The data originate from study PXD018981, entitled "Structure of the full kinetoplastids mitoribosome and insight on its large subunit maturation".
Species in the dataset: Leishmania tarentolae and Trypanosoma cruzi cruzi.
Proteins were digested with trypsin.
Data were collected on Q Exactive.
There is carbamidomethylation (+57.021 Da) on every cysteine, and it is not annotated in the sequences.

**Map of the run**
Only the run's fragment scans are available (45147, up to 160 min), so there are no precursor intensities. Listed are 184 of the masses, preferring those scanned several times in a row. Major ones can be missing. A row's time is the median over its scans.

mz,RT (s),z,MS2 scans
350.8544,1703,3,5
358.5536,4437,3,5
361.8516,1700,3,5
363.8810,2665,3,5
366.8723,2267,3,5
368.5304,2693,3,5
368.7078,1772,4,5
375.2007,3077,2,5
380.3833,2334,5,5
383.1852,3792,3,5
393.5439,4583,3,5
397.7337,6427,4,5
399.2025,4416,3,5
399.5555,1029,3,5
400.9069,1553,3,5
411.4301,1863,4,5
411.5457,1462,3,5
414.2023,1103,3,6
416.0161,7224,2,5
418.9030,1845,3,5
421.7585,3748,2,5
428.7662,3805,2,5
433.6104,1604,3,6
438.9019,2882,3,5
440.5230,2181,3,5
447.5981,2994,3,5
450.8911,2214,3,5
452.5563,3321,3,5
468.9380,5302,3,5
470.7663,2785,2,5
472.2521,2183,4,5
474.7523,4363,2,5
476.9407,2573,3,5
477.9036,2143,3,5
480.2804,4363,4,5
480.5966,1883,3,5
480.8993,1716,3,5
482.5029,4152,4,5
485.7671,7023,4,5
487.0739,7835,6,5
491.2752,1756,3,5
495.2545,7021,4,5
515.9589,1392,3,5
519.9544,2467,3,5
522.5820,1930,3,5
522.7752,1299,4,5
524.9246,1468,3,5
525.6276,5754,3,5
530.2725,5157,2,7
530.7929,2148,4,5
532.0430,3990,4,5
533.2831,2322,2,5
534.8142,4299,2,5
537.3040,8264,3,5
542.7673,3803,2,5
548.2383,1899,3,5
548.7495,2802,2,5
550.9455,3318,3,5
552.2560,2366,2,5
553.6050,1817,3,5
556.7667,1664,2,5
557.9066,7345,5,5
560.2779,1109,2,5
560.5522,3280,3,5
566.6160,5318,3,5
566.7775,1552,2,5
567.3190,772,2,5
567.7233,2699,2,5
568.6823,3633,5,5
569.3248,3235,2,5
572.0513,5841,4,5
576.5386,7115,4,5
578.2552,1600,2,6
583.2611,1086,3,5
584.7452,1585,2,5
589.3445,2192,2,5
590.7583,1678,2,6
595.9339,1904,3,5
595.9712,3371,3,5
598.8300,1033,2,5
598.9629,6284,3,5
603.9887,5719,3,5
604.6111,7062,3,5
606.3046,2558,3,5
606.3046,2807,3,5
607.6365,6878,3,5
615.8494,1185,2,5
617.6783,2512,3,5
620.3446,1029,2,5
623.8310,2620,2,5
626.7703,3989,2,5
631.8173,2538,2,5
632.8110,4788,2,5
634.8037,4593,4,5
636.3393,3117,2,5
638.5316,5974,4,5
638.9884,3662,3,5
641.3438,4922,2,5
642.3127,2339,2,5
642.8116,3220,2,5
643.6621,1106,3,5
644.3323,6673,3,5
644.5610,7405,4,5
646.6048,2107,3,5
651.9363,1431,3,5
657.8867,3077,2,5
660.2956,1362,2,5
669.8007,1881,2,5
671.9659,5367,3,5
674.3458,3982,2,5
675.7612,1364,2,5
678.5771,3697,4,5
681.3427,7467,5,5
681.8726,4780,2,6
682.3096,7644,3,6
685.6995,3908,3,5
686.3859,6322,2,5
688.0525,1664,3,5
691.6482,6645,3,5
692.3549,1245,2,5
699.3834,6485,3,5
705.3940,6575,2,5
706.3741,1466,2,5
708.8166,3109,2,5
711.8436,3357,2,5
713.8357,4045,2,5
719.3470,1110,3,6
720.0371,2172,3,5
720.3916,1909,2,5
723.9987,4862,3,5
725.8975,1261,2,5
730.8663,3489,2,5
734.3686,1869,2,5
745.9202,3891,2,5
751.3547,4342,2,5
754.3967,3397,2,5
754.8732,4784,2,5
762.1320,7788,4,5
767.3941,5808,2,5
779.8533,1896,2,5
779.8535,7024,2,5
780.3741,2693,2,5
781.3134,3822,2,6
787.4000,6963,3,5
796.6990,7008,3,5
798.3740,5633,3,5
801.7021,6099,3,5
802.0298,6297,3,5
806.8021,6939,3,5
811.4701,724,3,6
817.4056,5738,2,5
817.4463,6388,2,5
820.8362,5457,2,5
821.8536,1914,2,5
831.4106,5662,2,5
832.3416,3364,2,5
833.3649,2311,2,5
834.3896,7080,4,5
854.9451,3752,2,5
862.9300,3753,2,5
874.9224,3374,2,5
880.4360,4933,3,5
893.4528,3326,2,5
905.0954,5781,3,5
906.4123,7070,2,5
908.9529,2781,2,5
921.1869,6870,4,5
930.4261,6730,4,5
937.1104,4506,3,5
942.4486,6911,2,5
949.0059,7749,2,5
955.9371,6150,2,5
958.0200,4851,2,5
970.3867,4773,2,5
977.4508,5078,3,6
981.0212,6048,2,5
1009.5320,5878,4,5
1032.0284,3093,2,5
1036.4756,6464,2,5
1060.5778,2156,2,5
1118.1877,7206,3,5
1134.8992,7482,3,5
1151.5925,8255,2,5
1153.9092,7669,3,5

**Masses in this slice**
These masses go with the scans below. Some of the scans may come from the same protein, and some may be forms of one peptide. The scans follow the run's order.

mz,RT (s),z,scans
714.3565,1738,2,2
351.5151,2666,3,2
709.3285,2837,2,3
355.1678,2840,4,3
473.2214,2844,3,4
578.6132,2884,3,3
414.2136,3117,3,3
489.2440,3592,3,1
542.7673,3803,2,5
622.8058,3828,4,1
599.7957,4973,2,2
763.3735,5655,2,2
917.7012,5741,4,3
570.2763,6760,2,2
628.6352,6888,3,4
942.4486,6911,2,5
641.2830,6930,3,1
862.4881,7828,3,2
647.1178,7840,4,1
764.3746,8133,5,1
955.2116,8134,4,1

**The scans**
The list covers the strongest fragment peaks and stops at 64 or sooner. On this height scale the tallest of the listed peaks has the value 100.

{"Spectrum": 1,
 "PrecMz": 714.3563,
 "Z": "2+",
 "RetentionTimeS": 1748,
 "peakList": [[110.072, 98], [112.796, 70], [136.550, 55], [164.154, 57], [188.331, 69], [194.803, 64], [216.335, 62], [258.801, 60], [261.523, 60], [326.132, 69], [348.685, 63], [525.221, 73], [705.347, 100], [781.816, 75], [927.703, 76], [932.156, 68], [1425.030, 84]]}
Interpreted peaks:
m/z 705.35: y8
m/z 326.13: b3 +MGH
m/z 525.22: b6 +AGA
m/z 110.07: H immonium
Best candidate: MGHAGAVVSGGQGTAK
P(correct): 60%
From: Succinate--CoA ligase [ADP-forming] subunit alpha, mitochondrial (C3747_261g38, A0A2V2VI44, Trypanosoma cruzi), if the peptide is right

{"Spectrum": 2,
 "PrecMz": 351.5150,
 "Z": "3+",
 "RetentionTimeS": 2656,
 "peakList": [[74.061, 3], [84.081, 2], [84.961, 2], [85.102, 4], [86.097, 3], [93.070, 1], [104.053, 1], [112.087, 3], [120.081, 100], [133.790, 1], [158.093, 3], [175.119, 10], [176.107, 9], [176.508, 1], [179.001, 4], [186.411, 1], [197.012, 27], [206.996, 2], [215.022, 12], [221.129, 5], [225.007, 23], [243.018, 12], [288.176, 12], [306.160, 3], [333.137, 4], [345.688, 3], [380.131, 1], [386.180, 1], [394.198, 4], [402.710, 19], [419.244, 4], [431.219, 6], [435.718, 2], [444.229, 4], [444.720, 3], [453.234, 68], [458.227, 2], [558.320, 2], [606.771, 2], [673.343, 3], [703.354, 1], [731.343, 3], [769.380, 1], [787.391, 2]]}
Interpreted peaks:
m/z 175.12: y1 +R
m/z 306.16: y2 +M
m/z 419.24: y3 +L
m/z 288.18: y4²⁺ +R
m/z 345.69: y5²⁺ +D
m/z 402.71: y6²⁺ +N
m/z 453.23: y7²⁺ +T
m/z 158.09: y1-NH3
m/z 558.32: y4-NH3
m/z 673.34: y5-NH3
m/z 787.39: y6-NH3
m/z 394.20: y6-NH3²⁺
m/z 444.23: y7-H2O²⁺
m/z 444.72: y7-NH3²⁺
m/z 221.13: a2
m/z 386.18: internal NDR
m/z 74.06: T immonium
m/z 86.10: L/I immonium
m/z 104.05: M immonium
m/z 112.09: R-NH3 immonium
m/z 120.08: F immonium
Best candidate: FTNDRLMR
P(correct): 99%
From: Uncharacterized protein (C3747_19g297, A0A2V2XA37, Trypanosoma cruzi)

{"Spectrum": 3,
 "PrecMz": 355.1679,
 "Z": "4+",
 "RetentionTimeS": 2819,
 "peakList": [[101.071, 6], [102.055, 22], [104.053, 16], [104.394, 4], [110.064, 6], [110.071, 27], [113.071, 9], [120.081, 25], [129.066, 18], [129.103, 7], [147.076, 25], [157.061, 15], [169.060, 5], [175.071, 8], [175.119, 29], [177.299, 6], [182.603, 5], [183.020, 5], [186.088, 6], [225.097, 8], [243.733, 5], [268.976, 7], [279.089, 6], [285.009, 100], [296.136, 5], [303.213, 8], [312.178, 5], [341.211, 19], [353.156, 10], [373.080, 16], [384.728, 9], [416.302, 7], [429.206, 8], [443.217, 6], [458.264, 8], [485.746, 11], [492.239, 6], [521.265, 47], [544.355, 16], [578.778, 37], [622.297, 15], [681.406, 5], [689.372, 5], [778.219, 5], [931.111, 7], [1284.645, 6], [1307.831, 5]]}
Interpreted peaks:
m/z 175.12: y1 +R
m/z 312.18: y2 +H
m/z 443.22: y3 +M
m/z 429.21: y6²⁺ +REE
m/z 485.75: y7²⁺ +I
m/z 521.27: y8²⁺ +A
m/z 578.78: y9²⁺ +D
m/z 622.30: y10²⁺ +S
m/z 175.07: b2 +SS
m/z 157.06: b2-H2O
m/z 147.08: a2
m/z 102.06: E immonium
m/z 104.05: M immonium
m/z 110.07: H immonium
Best candidate: SSSDAIREEMHR
P(correct): 99%
From: Uncharacterized protein (C3747_19g297, A0A2V2XA37, Trypanosoma cruzi)

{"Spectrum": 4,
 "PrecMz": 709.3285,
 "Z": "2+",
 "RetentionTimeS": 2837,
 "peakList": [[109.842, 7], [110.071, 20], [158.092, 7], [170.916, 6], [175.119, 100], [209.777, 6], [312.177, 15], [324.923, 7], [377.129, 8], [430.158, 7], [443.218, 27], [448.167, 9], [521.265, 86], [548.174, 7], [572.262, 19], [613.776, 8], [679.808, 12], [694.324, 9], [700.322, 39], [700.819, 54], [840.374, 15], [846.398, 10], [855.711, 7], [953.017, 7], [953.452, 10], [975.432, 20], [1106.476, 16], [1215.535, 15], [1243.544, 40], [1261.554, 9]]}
The same neutral mass as scan 3, at another charge and at about the same time. Recurring here: scan 3's y1, y2, y3 and y8²⁺.
Interpreted peaks:
m/z 175.12: y1 +R
m/z 312.18: y2 +H
m/z 443.22: y3 +M
m/z 572.26: y4 +E
m/z 521.27: y8²⁺
m/z 377.13: b4
m/z 448.17: b5 +A
m/z 846.40: b8 +IRE
m/z 975.43: b9 +E
m/z 1106.48: b10 +M
m/z 1243.54: b11 +H
m/z 158.09: y1-NH3
m/z 840.37: y6-NH3
m/z 953.45: y7-NH3
m/z 613.78: y10-NH3²⁺
m/z 430.16: b5-H2O
m/z 1215.54: a11
m/z 700.32: precursor-H2O²⁺
m/z 700.82: precursor-NH3²⁺
m/z 110.07: H immonium
Best candidate: SSSDAIREEMHR
P(correct): 99%
From: Uncharacterized protein (C3747_19g297, A0A2V2XA37, Trypanosoma cruzi)

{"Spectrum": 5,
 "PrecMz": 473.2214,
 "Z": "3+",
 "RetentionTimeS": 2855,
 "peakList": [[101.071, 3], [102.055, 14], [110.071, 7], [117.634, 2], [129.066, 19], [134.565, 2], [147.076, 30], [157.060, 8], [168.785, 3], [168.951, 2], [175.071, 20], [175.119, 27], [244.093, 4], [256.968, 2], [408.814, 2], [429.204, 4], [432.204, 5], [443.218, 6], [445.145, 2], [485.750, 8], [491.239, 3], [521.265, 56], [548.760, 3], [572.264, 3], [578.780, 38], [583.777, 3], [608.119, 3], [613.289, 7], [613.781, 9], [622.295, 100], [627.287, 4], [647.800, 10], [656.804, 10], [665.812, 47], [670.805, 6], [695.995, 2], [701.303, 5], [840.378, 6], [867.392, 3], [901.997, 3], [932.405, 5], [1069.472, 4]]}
The same neutral mass as scan 4, at another charge and at about the same time. Recurring here: scan 4's y1, y3, y4 and y8²⁺.
Interpreted peaks:
m/z 175.12: y1 +R
m/z 443.22: y3 +MH
m/z 572.26: y4 +E
m/z 701.30: y5 +E
m/z 429.20: y6²⁺ +R
m/z 485.75: y7²⁺ +I
m/z 521.27: y8²⁺ +A
m/z 578.78: y9²⁺ +D
m/z 622.30: y10²⁺ +S
m/z 665.81: y11²⁺ +S
m/z 175.07: b2 +SS
m/z 840.38: y6-NH3
m/z 613.29: y10-H2O²⁺
m/z 613.78: y10-NH3²⁺
m/z 656.80: y11-H2O²⁺
m/z 157.06: b2-H2O
m/z 244.09: b3-H2O
m/z 147.08: a2
m/z 102.06: E immonium
m/z 110.07: H immonium
Best candidate: SSSDAIREEMHR
P(correct): 99%
From: Uncharacterized protein (C3747_19g297, A0A2V2XA37, Trypanosoma cruzi)

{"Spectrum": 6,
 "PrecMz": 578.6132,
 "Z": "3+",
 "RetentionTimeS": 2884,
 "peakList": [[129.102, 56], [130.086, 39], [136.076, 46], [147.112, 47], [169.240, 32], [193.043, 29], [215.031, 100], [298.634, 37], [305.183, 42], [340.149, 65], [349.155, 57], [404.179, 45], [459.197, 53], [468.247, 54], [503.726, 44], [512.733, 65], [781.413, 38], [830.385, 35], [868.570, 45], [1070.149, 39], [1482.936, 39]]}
Interpreted peaks:
m/z 147.11: y1 +K
m/z 305.18: y3 +GT
m/z 468.25: y4 +Y
m/z 781.41: y7 +AIE
m/z 459.20: b4
m/z 298.63: b5²⁺ +H
m/z 349.16: b6²⁺ +T
m/z 512.73: b9²⁺ +QQA
m/z 129.10: y1-H2O
m/z 130.09: y1-NH3
m/z 340.15: b6-H2O²⁺
m/z 404.18: b7-H2O²⁺
m/z 503.73: b9-H2O²⁺
m/z 136.08: Y immonium
Best candidate: HGTYHTQQAIEYGTK
P(correct): 99%
From: Succinate--CoA ligase [ADP-forming] subunit alpha, mitochondrial (C3747_261g38, A0A2V2VI44, Trypanosoma cruzi)

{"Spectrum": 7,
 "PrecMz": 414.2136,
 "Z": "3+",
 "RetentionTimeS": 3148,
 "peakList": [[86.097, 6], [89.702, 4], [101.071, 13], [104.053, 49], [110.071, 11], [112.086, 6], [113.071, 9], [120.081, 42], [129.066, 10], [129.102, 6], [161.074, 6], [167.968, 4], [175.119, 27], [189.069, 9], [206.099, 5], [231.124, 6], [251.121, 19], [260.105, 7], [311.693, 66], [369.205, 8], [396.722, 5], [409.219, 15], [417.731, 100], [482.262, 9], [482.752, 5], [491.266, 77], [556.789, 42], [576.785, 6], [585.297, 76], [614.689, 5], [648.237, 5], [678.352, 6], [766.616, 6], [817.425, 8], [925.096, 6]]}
Interpreted peaks:
m/z 175.12: y1 +R
m/z 311.69: y4²⁺ +KYR
m/z 369.21: y5²⁺ +D
m/z 417.73: y6²⁺ +P
m/z 491.27: y7²⁺ +F
m/z 556.79: y8²⁺ +M
m/z 585.30: y9²⁺ +G
m/z 129.07: b2 +AG
m/z 260.11: b3 +M
m/z 817.43: y6-NH3
m/z 409.22: y6-NH3²⁺
m/z 482.26: y7-H2O²⁺
m/z 482.75: y7-NH3²⁺
m/z 576.79: y9-NH3²⁺
m/z 101.07: a2
m/z 161.07: internal GM-CO
m/z 189.07: internal GM
m/z 104.05: M immonium
m/z 112.09: R-NH3 immonium
m/z 120.08: F immonium
Best candidate: AGMFPDKYRR
P(correct): 99%
From: Uncharacterized protein (C3747_19g297, A0A2V2XA37, Trypanosoma cruzi)

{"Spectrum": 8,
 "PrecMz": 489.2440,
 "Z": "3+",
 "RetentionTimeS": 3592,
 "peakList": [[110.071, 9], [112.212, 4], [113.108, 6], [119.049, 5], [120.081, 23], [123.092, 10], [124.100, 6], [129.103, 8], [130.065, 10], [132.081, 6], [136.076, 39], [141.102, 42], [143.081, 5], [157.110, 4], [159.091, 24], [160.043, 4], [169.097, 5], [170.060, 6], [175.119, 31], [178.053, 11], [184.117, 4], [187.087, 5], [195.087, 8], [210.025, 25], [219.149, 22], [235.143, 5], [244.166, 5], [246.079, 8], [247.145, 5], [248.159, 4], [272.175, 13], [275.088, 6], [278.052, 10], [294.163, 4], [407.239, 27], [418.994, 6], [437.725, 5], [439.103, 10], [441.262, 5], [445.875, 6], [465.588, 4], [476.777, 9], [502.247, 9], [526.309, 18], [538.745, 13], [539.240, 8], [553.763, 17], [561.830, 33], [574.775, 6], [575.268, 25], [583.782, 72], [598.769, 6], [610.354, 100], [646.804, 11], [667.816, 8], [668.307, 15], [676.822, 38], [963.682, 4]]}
Interpreted peaks:
m/z 175.12: y1 +R
m/z 244.17: y3²⁺ +RR
m/z 437.73: y6²⁺ +EEE
m/z 502.25: y7²⁺ +E
m/z 583.78: y8²⁺ +Y
m/z 676.82: y9²⁺ +W
m/z 157.11: y1-H2O
m/z 574.78: y8-H2O²⁺
m/z 575.27: y8-NH3²⁺
m/z 667.82: y9-H2O²⁺
m/z 668.31: y9-NH3²⁺
m/z 272.18: a2
m/z 136.08: Y immonium
m/z 159.09: W immonium
Best candidate: IWYEEEERRR
P(correct): 99%
From: Uncharacterized protein (C3747_19g297, A0A2V2XA37, Trypanosoma cruzi)

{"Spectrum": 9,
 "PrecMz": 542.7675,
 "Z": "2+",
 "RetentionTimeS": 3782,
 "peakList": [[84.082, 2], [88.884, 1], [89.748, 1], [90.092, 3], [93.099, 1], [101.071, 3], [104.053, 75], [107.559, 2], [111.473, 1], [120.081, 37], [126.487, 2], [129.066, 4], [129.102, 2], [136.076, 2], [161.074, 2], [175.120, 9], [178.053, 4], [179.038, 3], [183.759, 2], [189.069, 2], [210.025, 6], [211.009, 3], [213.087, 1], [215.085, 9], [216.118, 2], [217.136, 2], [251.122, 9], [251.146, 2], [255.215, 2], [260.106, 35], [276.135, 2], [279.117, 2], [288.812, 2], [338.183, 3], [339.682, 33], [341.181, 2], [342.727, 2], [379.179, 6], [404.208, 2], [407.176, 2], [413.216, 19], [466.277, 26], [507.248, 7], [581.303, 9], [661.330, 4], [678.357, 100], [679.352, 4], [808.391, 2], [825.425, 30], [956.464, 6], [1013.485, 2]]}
Compared with scan 7, the neutral mass is about 156.10 Da lighter. Recurring here: scan 7's b2, b3 and y1. Shifted by that mass, divided by the ion's charge: scan 7's y6²⁺ to 339.68 (y5²⁺ here), y7²⁺ to 413.22 (y6²⁺ here), y9²⁺ to 507.25 (y8²⁺ here).
Interpreted peaks:
m/z 175.12: y1 +R
m/z 338.18: y2 +Y
m/z 466.28: y3 +K
m/z 581.30: y4 +D
m/z 678.36: y5 +P
m/z 339.68: y5²⁺
m/z 825.43: y6 +F
m/z 413.22: y6²⁺
m/z 956.46: y7 +M
m/z 1013.49: y8 +G
m/z 507.25: y8²⁺
m/z 129.07: b2 +AG
m/z 260.11: b3 +M
m/z 407.18: b4 +F
m/z 661.33: y5-NH3
m/z 808.39: y6-NH3
m/z 404.21: y6-H2O²⁺
m/z 101.07: a2
m/z 379.18: a4
m/z 161.07: internal GM-CO
m/z 189.07: internal GM
m/z 213.09: internal PD
m/z 251.12: internal MF-CO
m/z 279.12: internal MF
m/z 341.18: internal PDK
m/z 84.08: K-NH3 immonium
m/z 104.05: M immonium
m/z 120.08: F immonium
m/z 136.08: Y immonium
Best candidate: AGMFPDKYR
P(correct): 99%
From: Uncharacterized protein (C3747_19g297, A0A2V2XA37, Trypanosoma cruzi)

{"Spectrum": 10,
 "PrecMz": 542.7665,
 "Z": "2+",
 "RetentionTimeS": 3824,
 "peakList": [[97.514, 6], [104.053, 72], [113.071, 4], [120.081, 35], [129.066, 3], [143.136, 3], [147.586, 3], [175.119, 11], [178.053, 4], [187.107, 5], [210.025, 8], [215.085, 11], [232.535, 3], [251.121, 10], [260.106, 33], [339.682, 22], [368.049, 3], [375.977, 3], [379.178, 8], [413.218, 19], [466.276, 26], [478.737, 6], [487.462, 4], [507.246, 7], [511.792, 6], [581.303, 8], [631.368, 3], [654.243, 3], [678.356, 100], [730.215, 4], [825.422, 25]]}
The same precursor as scan 9. The peaks in common include scan 9's y1, y3, y4, y5, y5²⁺, y6, y6²⁺ and y8²⁺.
Interpreted peaks:
m/z 175.12: y1 +R
m/z 466.28: y3 +KY
m/z 581.30: y4 +D
m/z 678.36: y5 +P
m/z 339.68: y5²⁺
m/z 825.42: y6 +F
m/z 413.22: y6²⁺
m/z 478.74: y7²⁺ +M
m/z 507.25: y8²⁺ +G
m/z 129.07: b2 +AG
m/z 260.11: b3 +M
m/z 104.05: M immonium
m/z 120.08: F immonium
Best candidate: AGMFPDKYR
P(correct): 99%
From: Uncharacterized protein (C3747_19g297, A0A2V2XA37, Trypanosoma cruzi)

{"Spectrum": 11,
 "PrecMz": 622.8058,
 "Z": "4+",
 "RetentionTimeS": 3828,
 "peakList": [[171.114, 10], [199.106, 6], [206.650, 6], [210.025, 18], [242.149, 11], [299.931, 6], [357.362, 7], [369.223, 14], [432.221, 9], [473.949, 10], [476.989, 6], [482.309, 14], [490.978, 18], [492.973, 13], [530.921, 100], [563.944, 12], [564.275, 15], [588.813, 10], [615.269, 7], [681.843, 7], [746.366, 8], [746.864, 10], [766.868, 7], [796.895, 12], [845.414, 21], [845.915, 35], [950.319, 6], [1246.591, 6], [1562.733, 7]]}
Interpreted peaks:
m/z 369.22: y3 +PPR
m/z 482.31: y4 +I
m/z 432.22: y7²⁺ +EHD
m/z 588.81: y11²⁺
m/z 681.84: y13²⁺ +DA
m/z 746.37: y14²⁺ +E
m/z 796.90: y15²⁺ +T
m/z 845.41: y16²⁺ +P
m/z 563.94: y16³⁺
m/z 242.15: b2 +LQ
m/z 564.28: y16³⁺+i
m/z 746.86: y14²⁺+i
m/z 845.92: y16²⁺+i
Best candidate: LQTGADAAAPTEDAGGAKEHDIPPR
P(correct): 90%
From: Uncharacterized protein (C3747_19g297, A0A2V2XA37, Trypanosoma cruzi)

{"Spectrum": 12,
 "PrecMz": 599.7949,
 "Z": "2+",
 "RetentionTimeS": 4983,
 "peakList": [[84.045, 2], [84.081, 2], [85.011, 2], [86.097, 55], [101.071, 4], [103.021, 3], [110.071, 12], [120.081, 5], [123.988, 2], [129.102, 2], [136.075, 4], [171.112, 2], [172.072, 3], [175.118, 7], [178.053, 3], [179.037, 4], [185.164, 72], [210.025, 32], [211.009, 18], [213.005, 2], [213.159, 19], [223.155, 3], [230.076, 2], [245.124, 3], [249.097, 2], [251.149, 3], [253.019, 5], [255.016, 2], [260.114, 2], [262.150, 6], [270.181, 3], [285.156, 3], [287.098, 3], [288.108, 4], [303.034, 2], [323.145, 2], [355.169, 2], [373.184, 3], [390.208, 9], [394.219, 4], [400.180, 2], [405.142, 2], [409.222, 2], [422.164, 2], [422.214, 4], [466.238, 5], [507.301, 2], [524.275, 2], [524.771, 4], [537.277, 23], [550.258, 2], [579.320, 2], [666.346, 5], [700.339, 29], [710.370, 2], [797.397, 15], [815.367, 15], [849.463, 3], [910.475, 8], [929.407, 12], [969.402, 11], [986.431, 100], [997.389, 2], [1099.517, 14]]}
Interpreted peaks:
m/z 175.12: y1 +R
m/z 262.15: y2 +S
m/z 390.21: y3 +Q
m/z 537.28: y4 +F
m/z 700.34: y5 +Y
m/z 815.37: y6 +D
m/z 929.41: y7 +N
m/z 986.43: y8 +G
m/z 1099.52: y9 +L
m/z 550.26: y9²⁺
m/z 213.16: b2 +VL
m/z 270.18: b3 +G
m/z 245.12: y2-NH3
m/z 373.18: y3-NH3
m/z 969.40: y8-NH3
m/z 185.16: a2
m/z 171.11: internal LG
m/z 172.07: internal GN
m/z 230.08: internal ND
m/z 285.16: internal LGN
m/z 287.10: internal GND
m/z 400.18: internal LGND
m/z 84.05: Q-NH3 immonium
m/z 86.10: L/I immonium
m/z 101.07: Q immonium
m/z 120.08: F immonium
m/z 136.08: Y immonium
Best candidate: VLGNDYFQSR
P(correct): 99%
From: Uncharacterized protein (C3747_19g297, A0A2V2XA37, Trypanosoma cruzi)

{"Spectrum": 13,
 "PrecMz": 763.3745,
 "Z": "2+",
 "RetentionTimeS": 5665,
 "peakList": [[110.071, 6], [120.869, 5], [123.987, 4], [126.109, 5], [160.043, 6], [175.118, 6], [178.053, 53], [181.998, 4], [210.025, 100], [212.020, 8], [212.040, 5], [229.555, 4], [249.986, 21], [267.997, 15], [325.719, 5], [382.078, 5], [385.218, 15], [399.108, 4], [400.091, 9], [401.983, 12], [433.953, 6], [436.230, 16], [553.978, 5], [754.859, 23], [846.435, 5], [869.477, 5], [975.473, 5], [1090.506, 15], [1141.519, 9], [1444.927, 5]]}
Interpreted peaks:
m/z 175.12: y1 +R
m/z 436.23: y3 +FN
m/z 1141.52: y9
m/z 385.22: b3 +RID
m/z 846.44: b7
m/z 975.47: b8 +E
m/z 1090.51: b9 +D
m/z 754.86: precursor-NH3²⁺
Best candidate: RIDYGQLEDFNR
P(correct): 90%
From: dolichyl-diphosphooligosaccharide--protein glycotransferase (C3747_52g217, A0A2V2WVR9, Trypanosoma cruzi)

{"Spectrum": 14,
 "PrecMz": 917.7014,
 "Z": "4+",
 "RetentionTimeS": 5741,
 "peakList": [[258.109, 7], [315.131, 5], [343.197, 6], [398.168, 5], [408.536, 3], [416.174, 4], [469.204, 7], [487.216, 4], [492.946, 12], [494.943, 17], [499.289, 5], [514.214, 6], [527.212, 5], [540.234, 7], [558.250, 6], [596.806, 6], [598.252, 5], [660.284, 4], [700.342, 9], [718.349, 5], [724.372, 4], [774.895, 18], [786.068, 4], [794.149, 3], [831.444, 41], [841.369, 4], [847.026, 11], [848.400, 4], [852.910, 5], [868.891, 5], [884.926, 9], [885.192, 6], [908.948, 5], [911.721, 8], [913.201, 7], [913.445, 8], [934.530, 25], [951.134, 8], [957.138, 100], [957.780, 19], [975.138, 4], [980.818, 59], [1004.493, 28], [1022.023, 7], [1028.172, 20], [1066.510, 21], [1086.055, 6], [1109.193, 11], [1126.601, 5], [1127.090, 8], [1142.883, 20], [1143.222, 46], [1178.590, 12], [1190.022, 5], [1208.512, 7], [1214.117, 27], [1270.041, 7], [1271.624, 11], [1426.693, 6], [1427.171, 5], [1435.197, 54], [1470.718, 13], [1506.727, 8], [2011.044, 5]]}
Compared with scan 11, this peptide measures about 1179.58 Da heavier. Moved by the same mass, divided by the ion's charge: that scan's y11²⁺ to 1178.59 (y21²⁺ here), y13²⁺ to 1271.62 (y23²⁺ here), y16²⁺ to 1435.20 (y26²⁺ here), y16³⁺ to 957.14 (y26³⁺ here).
Interpreted peaks:
m/z 700.34: y5
m/z 774.90: y13²⁺
m/z 831.44: y14²⁺ +I
m/z 1086.06: y18²⁺
m/z 724.37: y18³⁺
m/z 1178.59: y21²⁺ +GGA
m/z 786.07: y21³⁺
m/z 1214.12: y22²⁺ +A
m/z 1271.62: y23²⁺ +D
m/z 1435.20: y26²⁺ +PTE
m/z 957.14: y26³⁺
m/z 1470.72: y27²⁺ +A
m/z 980.82: y27³⁺
m/z 1004.49: y28³⁺ +A
m/z 1028.17: y29³⁺ +A
m/z 1066.51: y30³⁺ +D
m/z 1109.19: y32³⁺ +GA
m/z 1142.88: y33³⁺ +T
m/z 343.20: b3 +LQT
m/z 1426.69: y26-NH3²⁺
m/z 913.20: precursor-H2O⁴⁺
m/z 913.45: precursor-NH3⁴⁺
m/z 258.11: internal ADA
m/z 315.13: internal GADA
m/z 514.21: internal PTEDA
m/z 1143.22: y33³⁺+i
Best candidate: LQTGADAAAPTEDAGGAKEHDIPPRVLGNDYFQSR
P(correct): 90%
From: Uncharacterized protein (C3747_19g297, A0A2V2XA37, Trypanosoma cruzi)

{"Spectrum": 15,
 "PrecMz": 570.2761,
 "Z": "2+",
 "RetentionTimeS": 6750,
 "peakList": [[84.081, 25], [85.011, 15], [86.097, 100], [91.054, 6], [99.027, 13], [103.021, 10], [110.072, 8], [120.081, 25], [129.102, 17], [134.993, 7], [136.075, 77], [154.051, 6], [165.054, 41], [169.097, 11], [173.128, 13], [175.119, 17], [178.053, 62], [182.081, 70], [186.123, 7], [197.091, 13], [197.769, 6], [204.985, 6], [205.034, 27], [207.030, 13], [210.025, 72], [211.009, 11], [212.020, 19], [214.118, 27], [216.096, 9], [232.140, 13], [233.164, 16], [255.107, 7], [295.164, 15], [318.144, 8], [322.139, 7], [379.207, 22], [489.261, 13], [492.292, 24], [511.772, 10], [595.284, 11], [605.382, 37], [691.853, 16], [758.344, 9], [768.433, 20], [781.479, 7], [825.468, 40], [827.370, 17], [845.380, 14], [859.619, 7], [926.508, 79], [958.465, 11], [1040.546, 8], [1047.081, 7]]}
Interpreted peaks:
m/z 182.08: y1 +Y
m/z 295.16: y2 +L
m/z 595.28: b5
m/z 758.34: b6 +Y
m/z 845.38: b7 +S
m/z 958.47: b8 +L
m/z 216.10: b4-NH3²⁺
m/z 827.37: b7-H2O
m/z 84.08: K-NH3 immonium
m/z 86.10: L/I immonium
m/z 120.08: F immonium
m/z 136.08: Y immonium
Best candidate: KMTSFYSLY
P(correct): 98%
From: Uncharacterized protein (C3747_28g57, A0A2V2XA80, Trypanosoma cruzi)

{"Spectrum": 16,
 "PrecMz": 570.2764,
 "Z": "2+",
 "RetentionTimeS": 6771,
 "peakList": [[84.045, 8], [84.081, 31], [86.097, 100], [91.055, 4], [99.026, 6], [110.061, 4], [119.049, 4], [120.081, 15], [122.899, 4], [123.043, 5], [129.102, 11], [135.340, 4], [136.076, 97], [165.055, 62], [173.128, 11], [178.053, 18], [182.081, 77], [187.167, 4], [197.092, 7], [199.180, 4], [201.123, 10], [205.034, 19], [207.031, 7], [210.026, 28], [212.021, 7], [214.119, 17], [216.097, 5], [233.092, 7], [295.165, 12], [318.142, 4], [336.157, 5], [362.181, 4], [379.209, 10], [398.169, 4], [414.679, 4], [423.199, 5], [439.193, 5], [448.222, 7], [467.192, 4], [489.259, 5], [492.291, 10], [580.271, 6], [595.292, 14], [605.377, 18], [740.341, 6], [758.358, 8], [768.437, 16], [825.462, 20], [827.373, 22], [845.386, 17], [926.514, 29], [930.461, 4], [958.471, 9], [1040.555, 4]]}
Same precursor as scan 15 and at about the same time. Shared peaks include scan 15's b5, b6, b7, b8, y1 and y2.
Interpreted peaks:
m/z 182.08: y1 +Y
m/z 295.17: y2 +L
m/z 448.22: b4
m/z 595.29: b5 +F
m/z 758.36: b6 +Y
m/z 845.39: b7 +S
m/z 423.20: b7²⁺
m/z 958.47: b8 +L
m/z 740.34: b6-H2O
m/z 827.37: b7-H2O
m/z 173.13: internal SL-CO
m/z 201.12: internal SL
m/z 336.16: internal TSF
m/z 398.17: internal SFY
m/z 84.08: K-NH3 immonium
m/z 86.10: L/I immonium
m/z 120.08: F immonium
m/z 136.08: Y immonium
Best candidate: KMTSFYSLY
P(correct): 99%
From: Uncharacterized protein (C3747_28g57, A0A2V2XA80, Trypanosoma cruzi)

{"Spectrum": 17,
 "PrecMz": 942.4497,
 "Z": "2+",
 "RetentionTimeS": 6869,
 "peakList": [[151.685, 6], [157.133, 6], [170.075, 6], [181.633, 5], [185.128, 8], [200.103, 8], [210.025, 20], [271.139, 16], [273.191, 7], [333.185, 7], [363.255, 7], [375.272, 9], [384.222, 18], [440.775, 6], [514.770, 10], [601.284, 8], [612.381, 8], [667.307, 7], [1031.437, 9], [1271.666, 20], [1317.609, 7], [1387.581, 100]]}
Interpreted peaks:
m/z 333.19: y3 +SAR
m/z 601.28: y5 +HM
m/z 1031.44: y8 +DWE
m/z 1387.58: y11 +PQM
m/z 185.13: b2 +IA
m/z 384.22: b4 +AQ
m/z 157.13: a2
m/z 200.10: internal AQ
m/z 271.14: internal AAQ
Best candidate: IAAQLPQMDWEHMSAR
P(correct): 90%
From: Uncharacterized protein (C3747_19g297, A0A2V2XA37, Trypanosoma cruzi)

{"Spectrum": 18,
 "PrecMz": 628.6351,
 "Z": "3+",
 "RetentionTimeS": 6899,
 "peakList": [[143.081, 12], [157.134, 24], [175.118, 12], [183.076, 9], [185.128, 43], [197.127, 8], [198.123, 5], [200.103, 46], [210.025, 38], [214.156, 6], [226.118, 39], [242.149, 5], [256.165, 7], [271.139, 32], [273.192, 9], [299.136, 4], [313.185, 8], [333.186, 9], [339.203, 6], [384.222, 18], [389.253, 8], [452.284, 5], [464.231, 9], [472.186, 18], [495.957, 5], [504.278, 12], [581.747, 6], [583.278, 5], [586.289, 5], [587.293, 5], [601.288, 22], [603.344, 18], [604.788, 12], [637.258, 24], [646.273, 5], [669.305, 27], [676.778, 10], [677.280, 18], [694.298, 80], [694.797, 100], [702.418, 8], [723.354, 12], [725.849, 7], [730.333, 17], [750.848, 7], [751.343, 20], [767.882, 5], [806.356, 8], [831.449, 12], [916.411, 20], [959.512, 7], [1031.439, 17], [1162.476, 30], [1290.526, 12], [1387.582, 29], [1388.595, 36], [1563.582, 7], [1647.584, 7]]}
Same neutral mass as scan 17, in a different charge state. Recurring here: that scan's b2, b4, y3, y5, y8 and y11.
Interpreted peaks:
m/z 175.12: y1 +R
m/z 333.19: y3 +SA
m/z 464.23: y4 +M
m/z 601.29: y5 +H
m/z 730.33: y6 +E
m/z 916.41: y7 +W
m/z 1031.44: y8 +D
m/z 1162.48: y9 +M
m/z 581.75: y9²⁺
m/z 1290.53: y10 +Q
m/z 1387.58: y11 +P
m/z 694.30: y11²⁺
m/z 750.85: y12²⁺ +L
m/z 185.13: b2 +IA
m/z 256.17: b3 +A
m/z 384.22: b4 +Q
m/z 583.28: y5-H2O
m/z 637.26: y10-NH3²⁺
m/z 806.36: y13-NH3²⁺
m/z 157.13: a2
m/z 143.08: internal AA
m/z 198.12: internal PQ-CO
m/z 200.10: internal AQ
m/z 214.16: internal QL-CO
m/z 226.12: internal PQ
m/z 242.15: internal QL
m/z 271.14: internal AAQ
m/z 313.19: internal AQL
m/z 339.20: internal QLP
m/z 472.19: internal PQMD
m/z 694.80: y11²⁺+i
m/z 1388.60: y11+i
Best candidate: IAAQLPQMDWEHMSAR
P(correct): 99%
From: Uncharacterized protein (C3747_19g297, A0A2V2XA37, Trypanosoma cruzi)

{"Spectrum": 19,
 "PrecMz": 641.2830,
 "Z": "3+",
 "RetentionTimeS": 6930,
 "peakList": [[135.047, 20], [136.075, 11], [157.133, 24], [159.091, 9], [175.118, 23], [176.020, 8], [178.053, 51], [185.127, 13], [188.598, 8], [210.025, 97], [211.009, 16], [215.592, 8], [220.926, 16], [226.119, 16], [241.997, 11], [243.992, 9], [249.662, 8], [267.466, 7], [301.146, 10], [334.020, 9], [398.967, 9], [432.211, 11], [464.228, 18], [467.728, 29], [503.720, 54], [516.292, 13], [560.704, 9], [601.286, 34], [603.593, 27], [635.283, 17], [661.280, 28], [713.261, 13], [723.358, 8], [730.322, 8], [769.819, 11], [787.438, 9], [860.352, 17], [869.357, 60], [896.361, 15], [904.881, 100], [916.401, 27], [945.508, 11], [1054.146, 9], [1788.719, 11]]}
Compared with scan 18, the neutral mass is about 37.94 Da heavier. The peaks in common include that scan's b2, y1, y4, y5, y6 and y7. Moved by the same mass, divided by the ion's charge: that scan's y11²⁺ to 713.26, y12²⁺ to 769.82.
Interpreted peaks:
m/z 175.12: y1 +R
m/z 464.23: y4 +MSA
m/z 601.29: y5 +H
m/z 301.15: y5²⁺
m/z 730.32: y6 +E
m/z 916.40: y7 +W
m/z 713.26: y11²⁺
m/z 769.82: y12²⁺ +L
m/z 869.36: y14²⁺ +AQ
m/z 904.88: y15²⁺ +A
m/z 185.13: b2 +IA
m/z 860.35: y14-H2O²⁺
m/z 896.36: y15-NH3²⁺
m/z 157.13: a2
m/z 635.28: precursor-H2O³⁺
m/z 226.12: internal PQ
m/z 159.09: W immonium
Best candidate: IAAQLPQMDWEHMSAR + a calcium ion in place of two protons (+37.947 Da) (site open)
P(correct): 90%
From: Uncharacterized protein (C3747_19g297, A0A2V2XA37, Trypanosoma cruzi)

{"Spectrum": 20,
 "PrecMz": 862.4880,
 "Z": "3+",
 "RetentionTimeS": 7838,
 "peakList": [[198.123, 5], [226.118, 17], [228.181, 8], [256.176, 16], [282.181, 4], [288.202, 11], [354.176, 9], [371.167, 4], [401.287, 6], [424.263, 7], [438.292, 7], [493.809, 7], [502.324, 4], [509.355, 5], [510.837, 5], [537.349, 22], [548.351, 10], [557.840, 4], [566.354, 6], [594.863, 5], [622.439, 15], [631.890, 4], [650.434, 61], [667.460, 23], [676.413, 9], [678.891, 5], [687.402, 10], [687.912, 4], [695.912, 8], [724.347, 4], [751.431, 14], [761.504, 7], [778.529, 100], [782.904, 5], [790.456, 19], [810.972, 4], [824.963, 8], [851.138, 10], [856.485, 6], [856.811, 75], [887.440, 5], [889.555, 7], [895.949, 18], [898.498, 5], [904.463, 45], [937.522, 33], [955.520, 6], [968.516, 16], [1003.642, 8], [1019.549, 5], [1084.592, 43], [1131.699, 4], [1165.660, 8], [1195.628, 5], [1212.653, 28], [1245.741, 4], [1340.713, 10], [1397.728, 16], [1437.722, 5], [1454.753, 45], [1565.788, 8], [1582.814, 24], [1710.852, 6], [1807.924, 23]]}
Interpreted peaks:
m/z 288.20: y2 +IR
m/z 401.29: y3 +L
m/z 548.35: y4 +F
m/z 676.41: y5 +Q
m/z 790.46: y6 +N
m/z 937.52: y7 +F
m/z 1084.59: y8 +F
m/z 1212.65: y9 +Q
m/z 1340.71: y10 +Q
m/z 1397.73: y11 +G
m/z 1454.75: y12 +G
m/z 1582.81: y13 +Q
m/z 1710.85: y14 +Q
m/z 1807.92: y15 +P
m/z 904.46: y15²⁺
m/z 968.52: y16²⁺ +K
m/z 256.18: b2 +RV
m/z 424.26: b4 +PA
m/z 537.35: b5 +L
m/z 650.43: b6 +L
m/z 778.53: b7 +K
m/z 438.29: b8²⁺ +P
m/z 1003.64: b9 +Q
m/z 502.32: b9²⁺
m/z 1131.70: b10 +Q
m/z 566.35: b10²⁺
m/z 594.86: b11²⁺ +G
m/z 1245.74: b12 +G
m/z 687.40: b13²⁺ +Q
m/z 751.43: b14²⁺ +Q
m/z 824.96: b15²⁺ +F
m/z 898.50: b16²⁺ +F
m/z 955.52: b17²⁺ +N
m/z 1019.55: b18²⁺ +Q
m/z 1195.63: y9-NH3
m/z 1437.72: y12-NH3
m/z 1565.79: y13-NH3
m/z 895.95: y15-NH3²⁺
m/z 761.50: b7-NH3
m/z 493.81: b9-NH3²⁺
m/z 557.84: b10-NH3²⁺
m/z 678.89: b13-NH3²⁺
m/z 228.18: a2
m/z 509.36: a5
m/z 622.44: a6
m/z 856.49: precursor-H2O³⁺
m/z 856.81: precursor-NH3³⁺
m/z 198.12: internal PQ-CO
m/z 226.12: internal PQ
m/z 282.18: internal PAL
m/z 354.18: internal PQQ
m/z 371.17: internal QQGG
Best candidate: RVPALLKPQQGGQQFFNQFLIR
P(correct): 99%
From: Uncharacterized protein (C3747_19g297, A0A2V2XA37, Trypanosoma cruzi)

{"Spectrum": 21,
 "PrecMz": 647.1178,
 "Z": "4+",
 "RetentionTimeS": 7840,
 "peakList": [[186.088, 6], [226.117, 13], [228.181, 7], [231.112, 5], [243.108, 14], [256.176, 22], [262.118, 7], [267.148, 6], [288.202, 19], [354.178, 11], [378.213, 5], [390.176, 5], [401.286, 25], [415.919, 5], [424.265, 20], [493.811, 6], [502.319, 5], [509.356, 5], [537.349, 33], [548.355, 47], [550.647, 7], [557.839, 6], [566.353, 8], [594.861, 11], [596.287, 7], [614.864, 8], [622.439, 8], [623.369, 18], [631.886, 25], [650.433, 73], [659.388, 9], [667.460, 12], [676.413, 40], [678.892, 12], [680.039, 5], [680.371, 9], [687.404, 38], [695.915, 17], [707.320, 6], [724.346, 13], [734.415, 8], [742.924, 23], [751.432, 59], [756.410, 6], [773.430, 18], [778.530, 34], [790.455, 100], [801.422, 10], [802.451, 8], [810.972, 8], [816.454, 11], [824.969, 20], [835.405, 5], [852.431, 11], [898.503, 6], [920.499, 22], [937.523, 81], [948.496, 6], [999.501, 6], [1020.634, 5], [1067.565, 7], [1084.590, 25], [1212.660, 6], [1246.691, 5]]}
Same neutral mass as scan 20, in a different charge state and at about the same time. Recurring here: scan 20's y2, y3, y4, y5, y6, y7, y8 and y9.
Interpreted peaks:
m/z 288.20: y2 +IR
m/z 401.29: y3 +L
m/z 548.36: y4 +F
m/z 676.41: y5 +Q
m/z 790.46: y6 +N
m/z 937.52: y7 +F
m/z 1084.59: y8 +F
m/z 1212.66: y9 +Q
m/z 256.18: b2 +RV
m/z 424.27: b4 +PA
m/z 537.35: b5 +L
m/z 650.43: b6 +L
m/z 778.53: b7 +K
m/z 502.32: b9²⁺ +PQ
m/z 566.35: b10²⁺ +Q
m/z 594.86: b11²⁺ +G
m/z 623.37: b12²⁺ +G
m/z 415.92: b12³⁺
m/z 687.40: b13²⁺ +Q
m/z 751.43: b14²⁺ +Q
m/z 824.97: b15²⁺ +F
m/z 898.50: b16²⁺ +F
m/z 680.04: b18³⁺ +NQ
m/z 659.39: y5-NH3
m/z 773.43: y6-NH3
m/z 920.50: y7-NH3
m/z 1067.57: y8-NH3
m/z 493.81: b9-NH3²⁺
m/z 557.84: b10-NH3²⁺
m/z 614.86: b12-NH3²⁺
m/z 678.89: b13-NH3²⁺
m/z 742.92: b14-NH3²⁺
m/z 816.45: b15-NH3²⁺
m/z 228.18: a2
m/z 509.36: a5
m/z 622.44: a6
m/z 186.09: internal QG
m/z 226.12: internal PQ
m/z 243.11: internal NQ
m/z 262.12: internal FN
m/z 354.18: internal PQQ
m/z 390.18: internal FNQ
m/z 680.37: b18³⁺+i
Best candidate: RVPALLKPQQGGQQFFNQFLIR
P(correct): 99%
From: Uncharacterized protein (C3747_19g297, A0A2V2XA37, Trypanosoma cruzi)

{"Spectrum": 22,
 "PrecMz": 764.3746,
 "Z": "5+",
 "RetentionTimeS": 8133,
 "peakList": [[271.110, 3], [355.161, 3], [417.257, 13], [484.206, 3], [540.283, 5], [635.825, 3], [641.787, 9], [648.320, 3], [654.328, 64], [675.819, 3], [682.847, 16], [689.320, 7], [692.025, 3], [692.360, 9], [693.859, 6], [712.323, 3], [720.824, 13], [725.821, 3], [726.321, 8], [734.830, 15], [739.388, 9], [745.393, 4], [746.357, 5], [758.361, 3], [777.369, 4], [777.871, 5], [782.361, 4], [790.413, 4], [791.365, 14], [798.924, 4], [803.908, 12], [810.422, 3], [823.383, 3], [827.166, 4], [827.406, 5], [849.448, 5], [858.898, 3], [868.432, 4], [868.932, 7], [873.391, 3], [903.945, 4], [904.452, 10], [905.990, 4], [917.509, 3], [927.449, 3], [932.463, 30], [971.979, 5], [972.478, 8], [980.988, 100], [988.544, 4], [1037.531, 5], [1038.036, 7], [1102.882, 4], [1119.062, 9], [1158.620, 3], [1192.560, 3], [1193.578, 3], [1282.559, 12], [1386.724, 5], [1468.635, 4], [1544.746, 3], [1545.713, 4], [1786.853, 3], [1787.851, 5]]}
Interpreted peaks:
m/z 417.26: y3 +NKR
m/z 540.28: y8²⁺
m/z 654.33: y10²⁺ +ID
m/z 682.85: y11²⁺ +G
m/z 739.39: y12²⁺ +L
m/z 803.91: y13²⁺ +E
m/z 868.43: y14²⁺ +E
m/z 903.95: y15²⁺ +A
m/z 932.46: y16²⁺ +G
m/z 980.99: y17²⁺ +P
m/z 1037.53: y18²⁺ +L
m/z 692.03: y18³⁺
m/z 1119.06: y19²⁺ +Y
m/z 1282.56: b11
m/z 641.79: b11²⁺
m/z 1468.64: b12 +W
m/z 734.83: b12²⁺
m/z 791.37: b13²⁺ +L
m/z 971.98: y17-H2O²⁺
m/z 972.48: y17-NH3²⁺
m/z 725.82: b12-H2O²⁺
m/z 726.32: b12-NH3²⁺
m/z 782.36: b13-H2O²⁺
m/z 355.16: internal PGAE
m/z 484.21: internal PGAEE
m/z 868.93: y14²⁺+i
m/z 1038.04: y18²⁺+i
Best candidate: TGIQDLGHNWCWLYLPGAEELGIDREVYDNKR
P(correct): 90%
From: Uncharacterized protein (C3747_28g57, A0A2V2XA80, Trypanosoma cruzi)

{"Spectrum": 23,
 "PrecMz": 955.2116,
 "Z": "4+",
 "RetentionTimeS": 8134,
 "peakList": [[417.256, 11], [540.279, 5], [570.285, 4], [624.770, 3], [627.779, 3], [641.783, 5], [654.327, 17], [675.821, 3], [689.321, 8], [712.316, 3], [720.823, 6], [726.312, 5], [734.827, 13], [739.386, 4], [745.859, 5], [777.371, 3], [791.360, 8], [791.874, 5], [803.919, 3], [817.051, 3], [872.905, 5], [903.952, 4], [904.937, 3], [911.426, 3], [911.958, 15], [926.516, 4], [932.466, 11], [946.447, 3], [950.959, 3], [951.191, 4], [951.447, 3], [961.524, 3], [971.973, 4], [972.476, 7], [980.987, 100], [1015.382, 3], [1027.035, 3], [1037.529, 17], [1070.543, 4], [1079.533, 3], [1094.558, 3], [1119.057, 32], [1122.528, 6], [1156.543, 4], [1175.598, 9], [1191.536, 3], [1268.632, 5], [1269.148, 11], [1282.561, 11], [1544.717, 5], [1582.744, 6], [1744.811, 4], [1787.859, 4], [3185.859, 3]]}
The same neutral mass as scan 22, in a different charge state and at about the same time. The peaks in common include that scan's y10²⁺, y12²⁺, y13²⁺, y15²⁺, y16²⁺, y17²⁺, y18²⁺ and y19²⁺.
Interpreted peaks:
m/z 417.26: y3 +NKR
m/z 540.28: y8²⁺
m/z 654.33: y10²⁺ +ID
m/z 739.39: y12²⁺ +LG
m/z 803.92: y13²⁺ +E
m/z 903.95: y15²⁺ +AE
m/z 932.47: y16²⁺ +G
m/z 980.99: y17²⁺ +P
m/z 1037.53: y18²⁺ +L
m/z 1119.06: y19²⁺ +Y
m/z 1175.60: y20²⁺ +L
m/z 1268.63: y21²⁺ +W
m/z 1122.53: b10
m/z 1282.56: b11 +C
m/z 641.78: b11²⁺
m/z 734.83: b12²⁺ +W
m/z 791.36: b13²⁺ +L
m/z 1744.81: b14 +Y
m/z 872.91: b14²⁺
m/z 971.97: y17-H2O²⁺
m/z 972.48: y17-NH3²⁺
m/z 726.31: b12-NH3²⁺
m/z 950.96: precursor-NH3⁴⁺
Best candidate: TGIQDLGHNWCWLYLPGAEELGIDREVYDNKR
P(correct): 90%
From: Uncharacterized protein (C3747_28g57, A0A2V2XA80, Trypanosoma cruzi)

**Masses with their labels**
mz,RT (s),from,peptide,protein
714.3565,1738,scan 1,MGHAGAVVSGGQGTAK (uncertain),"Succinate--CoA ligase [ADP-forming] subunit alpha, mitochondrial (A0A2V2VI44), if the peptide is right"
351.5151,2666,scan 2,FTNDRLMR,Uncharacterized protein (A0A2V2XA37)
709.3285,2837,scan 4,SSSDAIREEMHR,Uncharacterized protein (A0A2V2XA37)
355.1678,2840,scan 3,SSSDAIREEMHR,Uncharacterized protein (A0A2V2XA37)
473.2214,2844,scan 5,SSSDAIREEMHR,Uncharacterized protein (A0A2V2XA37)
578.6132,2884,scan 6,HGTYHTQQAIEYGTK,"Succinate--CoA ligase [ADP-forming] subunit alpha, mitochondrial (A0A2V2VI44)"
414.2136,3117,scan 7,AGMFPDKYRR,Uncharacterized protein (A0A2V2XA37)
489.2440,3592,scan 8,IWYEEEERRR,Uncharacterized protein (A0A2V2XA37)
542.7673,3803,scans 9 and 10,AGMFPDKYR,Uncharacterized protein (A0A2V2XA37)
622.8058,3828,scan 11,LQTGADAAAPTEDAGGAKEHDIPPR,Uncharacterized protein (A0A2V2XA37)
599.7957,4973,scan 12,VLGNDYFQSR,Uncharacterized protein (A0A2V2XA37)
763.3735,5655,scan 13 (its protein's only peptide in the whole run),RIDYGQLEDFNR,dolichyl-diphosphooligosaccharide--protein glycotransferase (A0A2V2WVR9) (rests on one peptide)
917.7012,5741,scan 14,LQTGADAAAPTEDAGGAKEHDIPPRVLGNDYFQSR,Uncharacterized protein (A0A2V2XA37)
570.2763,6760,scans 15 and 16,KMTSFYSLY,Uncharacterized protein (A0A2V2XA80)
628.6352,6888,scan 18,IAAQLPQMDWEHMSAR,Uncharacterized protein (A0A2V2XA37)
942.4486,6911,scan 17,IAAQLPQMDWEHMSAR,Uncharacterized protein (A0A2V2XA37)
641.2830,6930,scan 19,"IAAQLPQMDWEHMSAR plus a calcium ion in place of two protons (+37.947 Da), site not determined",Uncharacterized protein (A0A2V2XA37)
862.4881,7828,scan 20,RVPALLKPQQGGQQFFNQFLIR,Uncharacterized protein (A0A2V2XA37)
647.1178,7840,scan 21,RVPALLKPQQGGQQFFNQFLIR,Uncharacterized protein (A0A2V2XA37)
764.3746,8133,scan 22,TGIQDLGHNWCWLYLPGAEELGIDREVYDNKR,Uncharacterized protein (A0A2V2XA80)
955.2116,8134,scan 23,TGIQDLGHNWCWLYLPGAEELGIDREVYDNKR,Uncharacterized protein (A0A2V2XA80)

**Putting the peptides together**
- Scans 2, 3, 4, 5, 7, 8, 9, 10, 11, 12, 14, 17, 18, 19, 20 and 21: 10 peptides of Uncharacterized protein (C3747_19g297, A0A2V2XA37, Trypanosoma cruzi). These scans cover residues 17-55, 69-96 and 113-157 of its 325 residues.
- Scans 15, 16, 22 and 23: 2 peptides of Uncharacterized protein (C3747_28g57, A0A2V2XA80, Trypanosoma cruzi). These scans cover residues 157-188 and 197-205 of its 205 residues.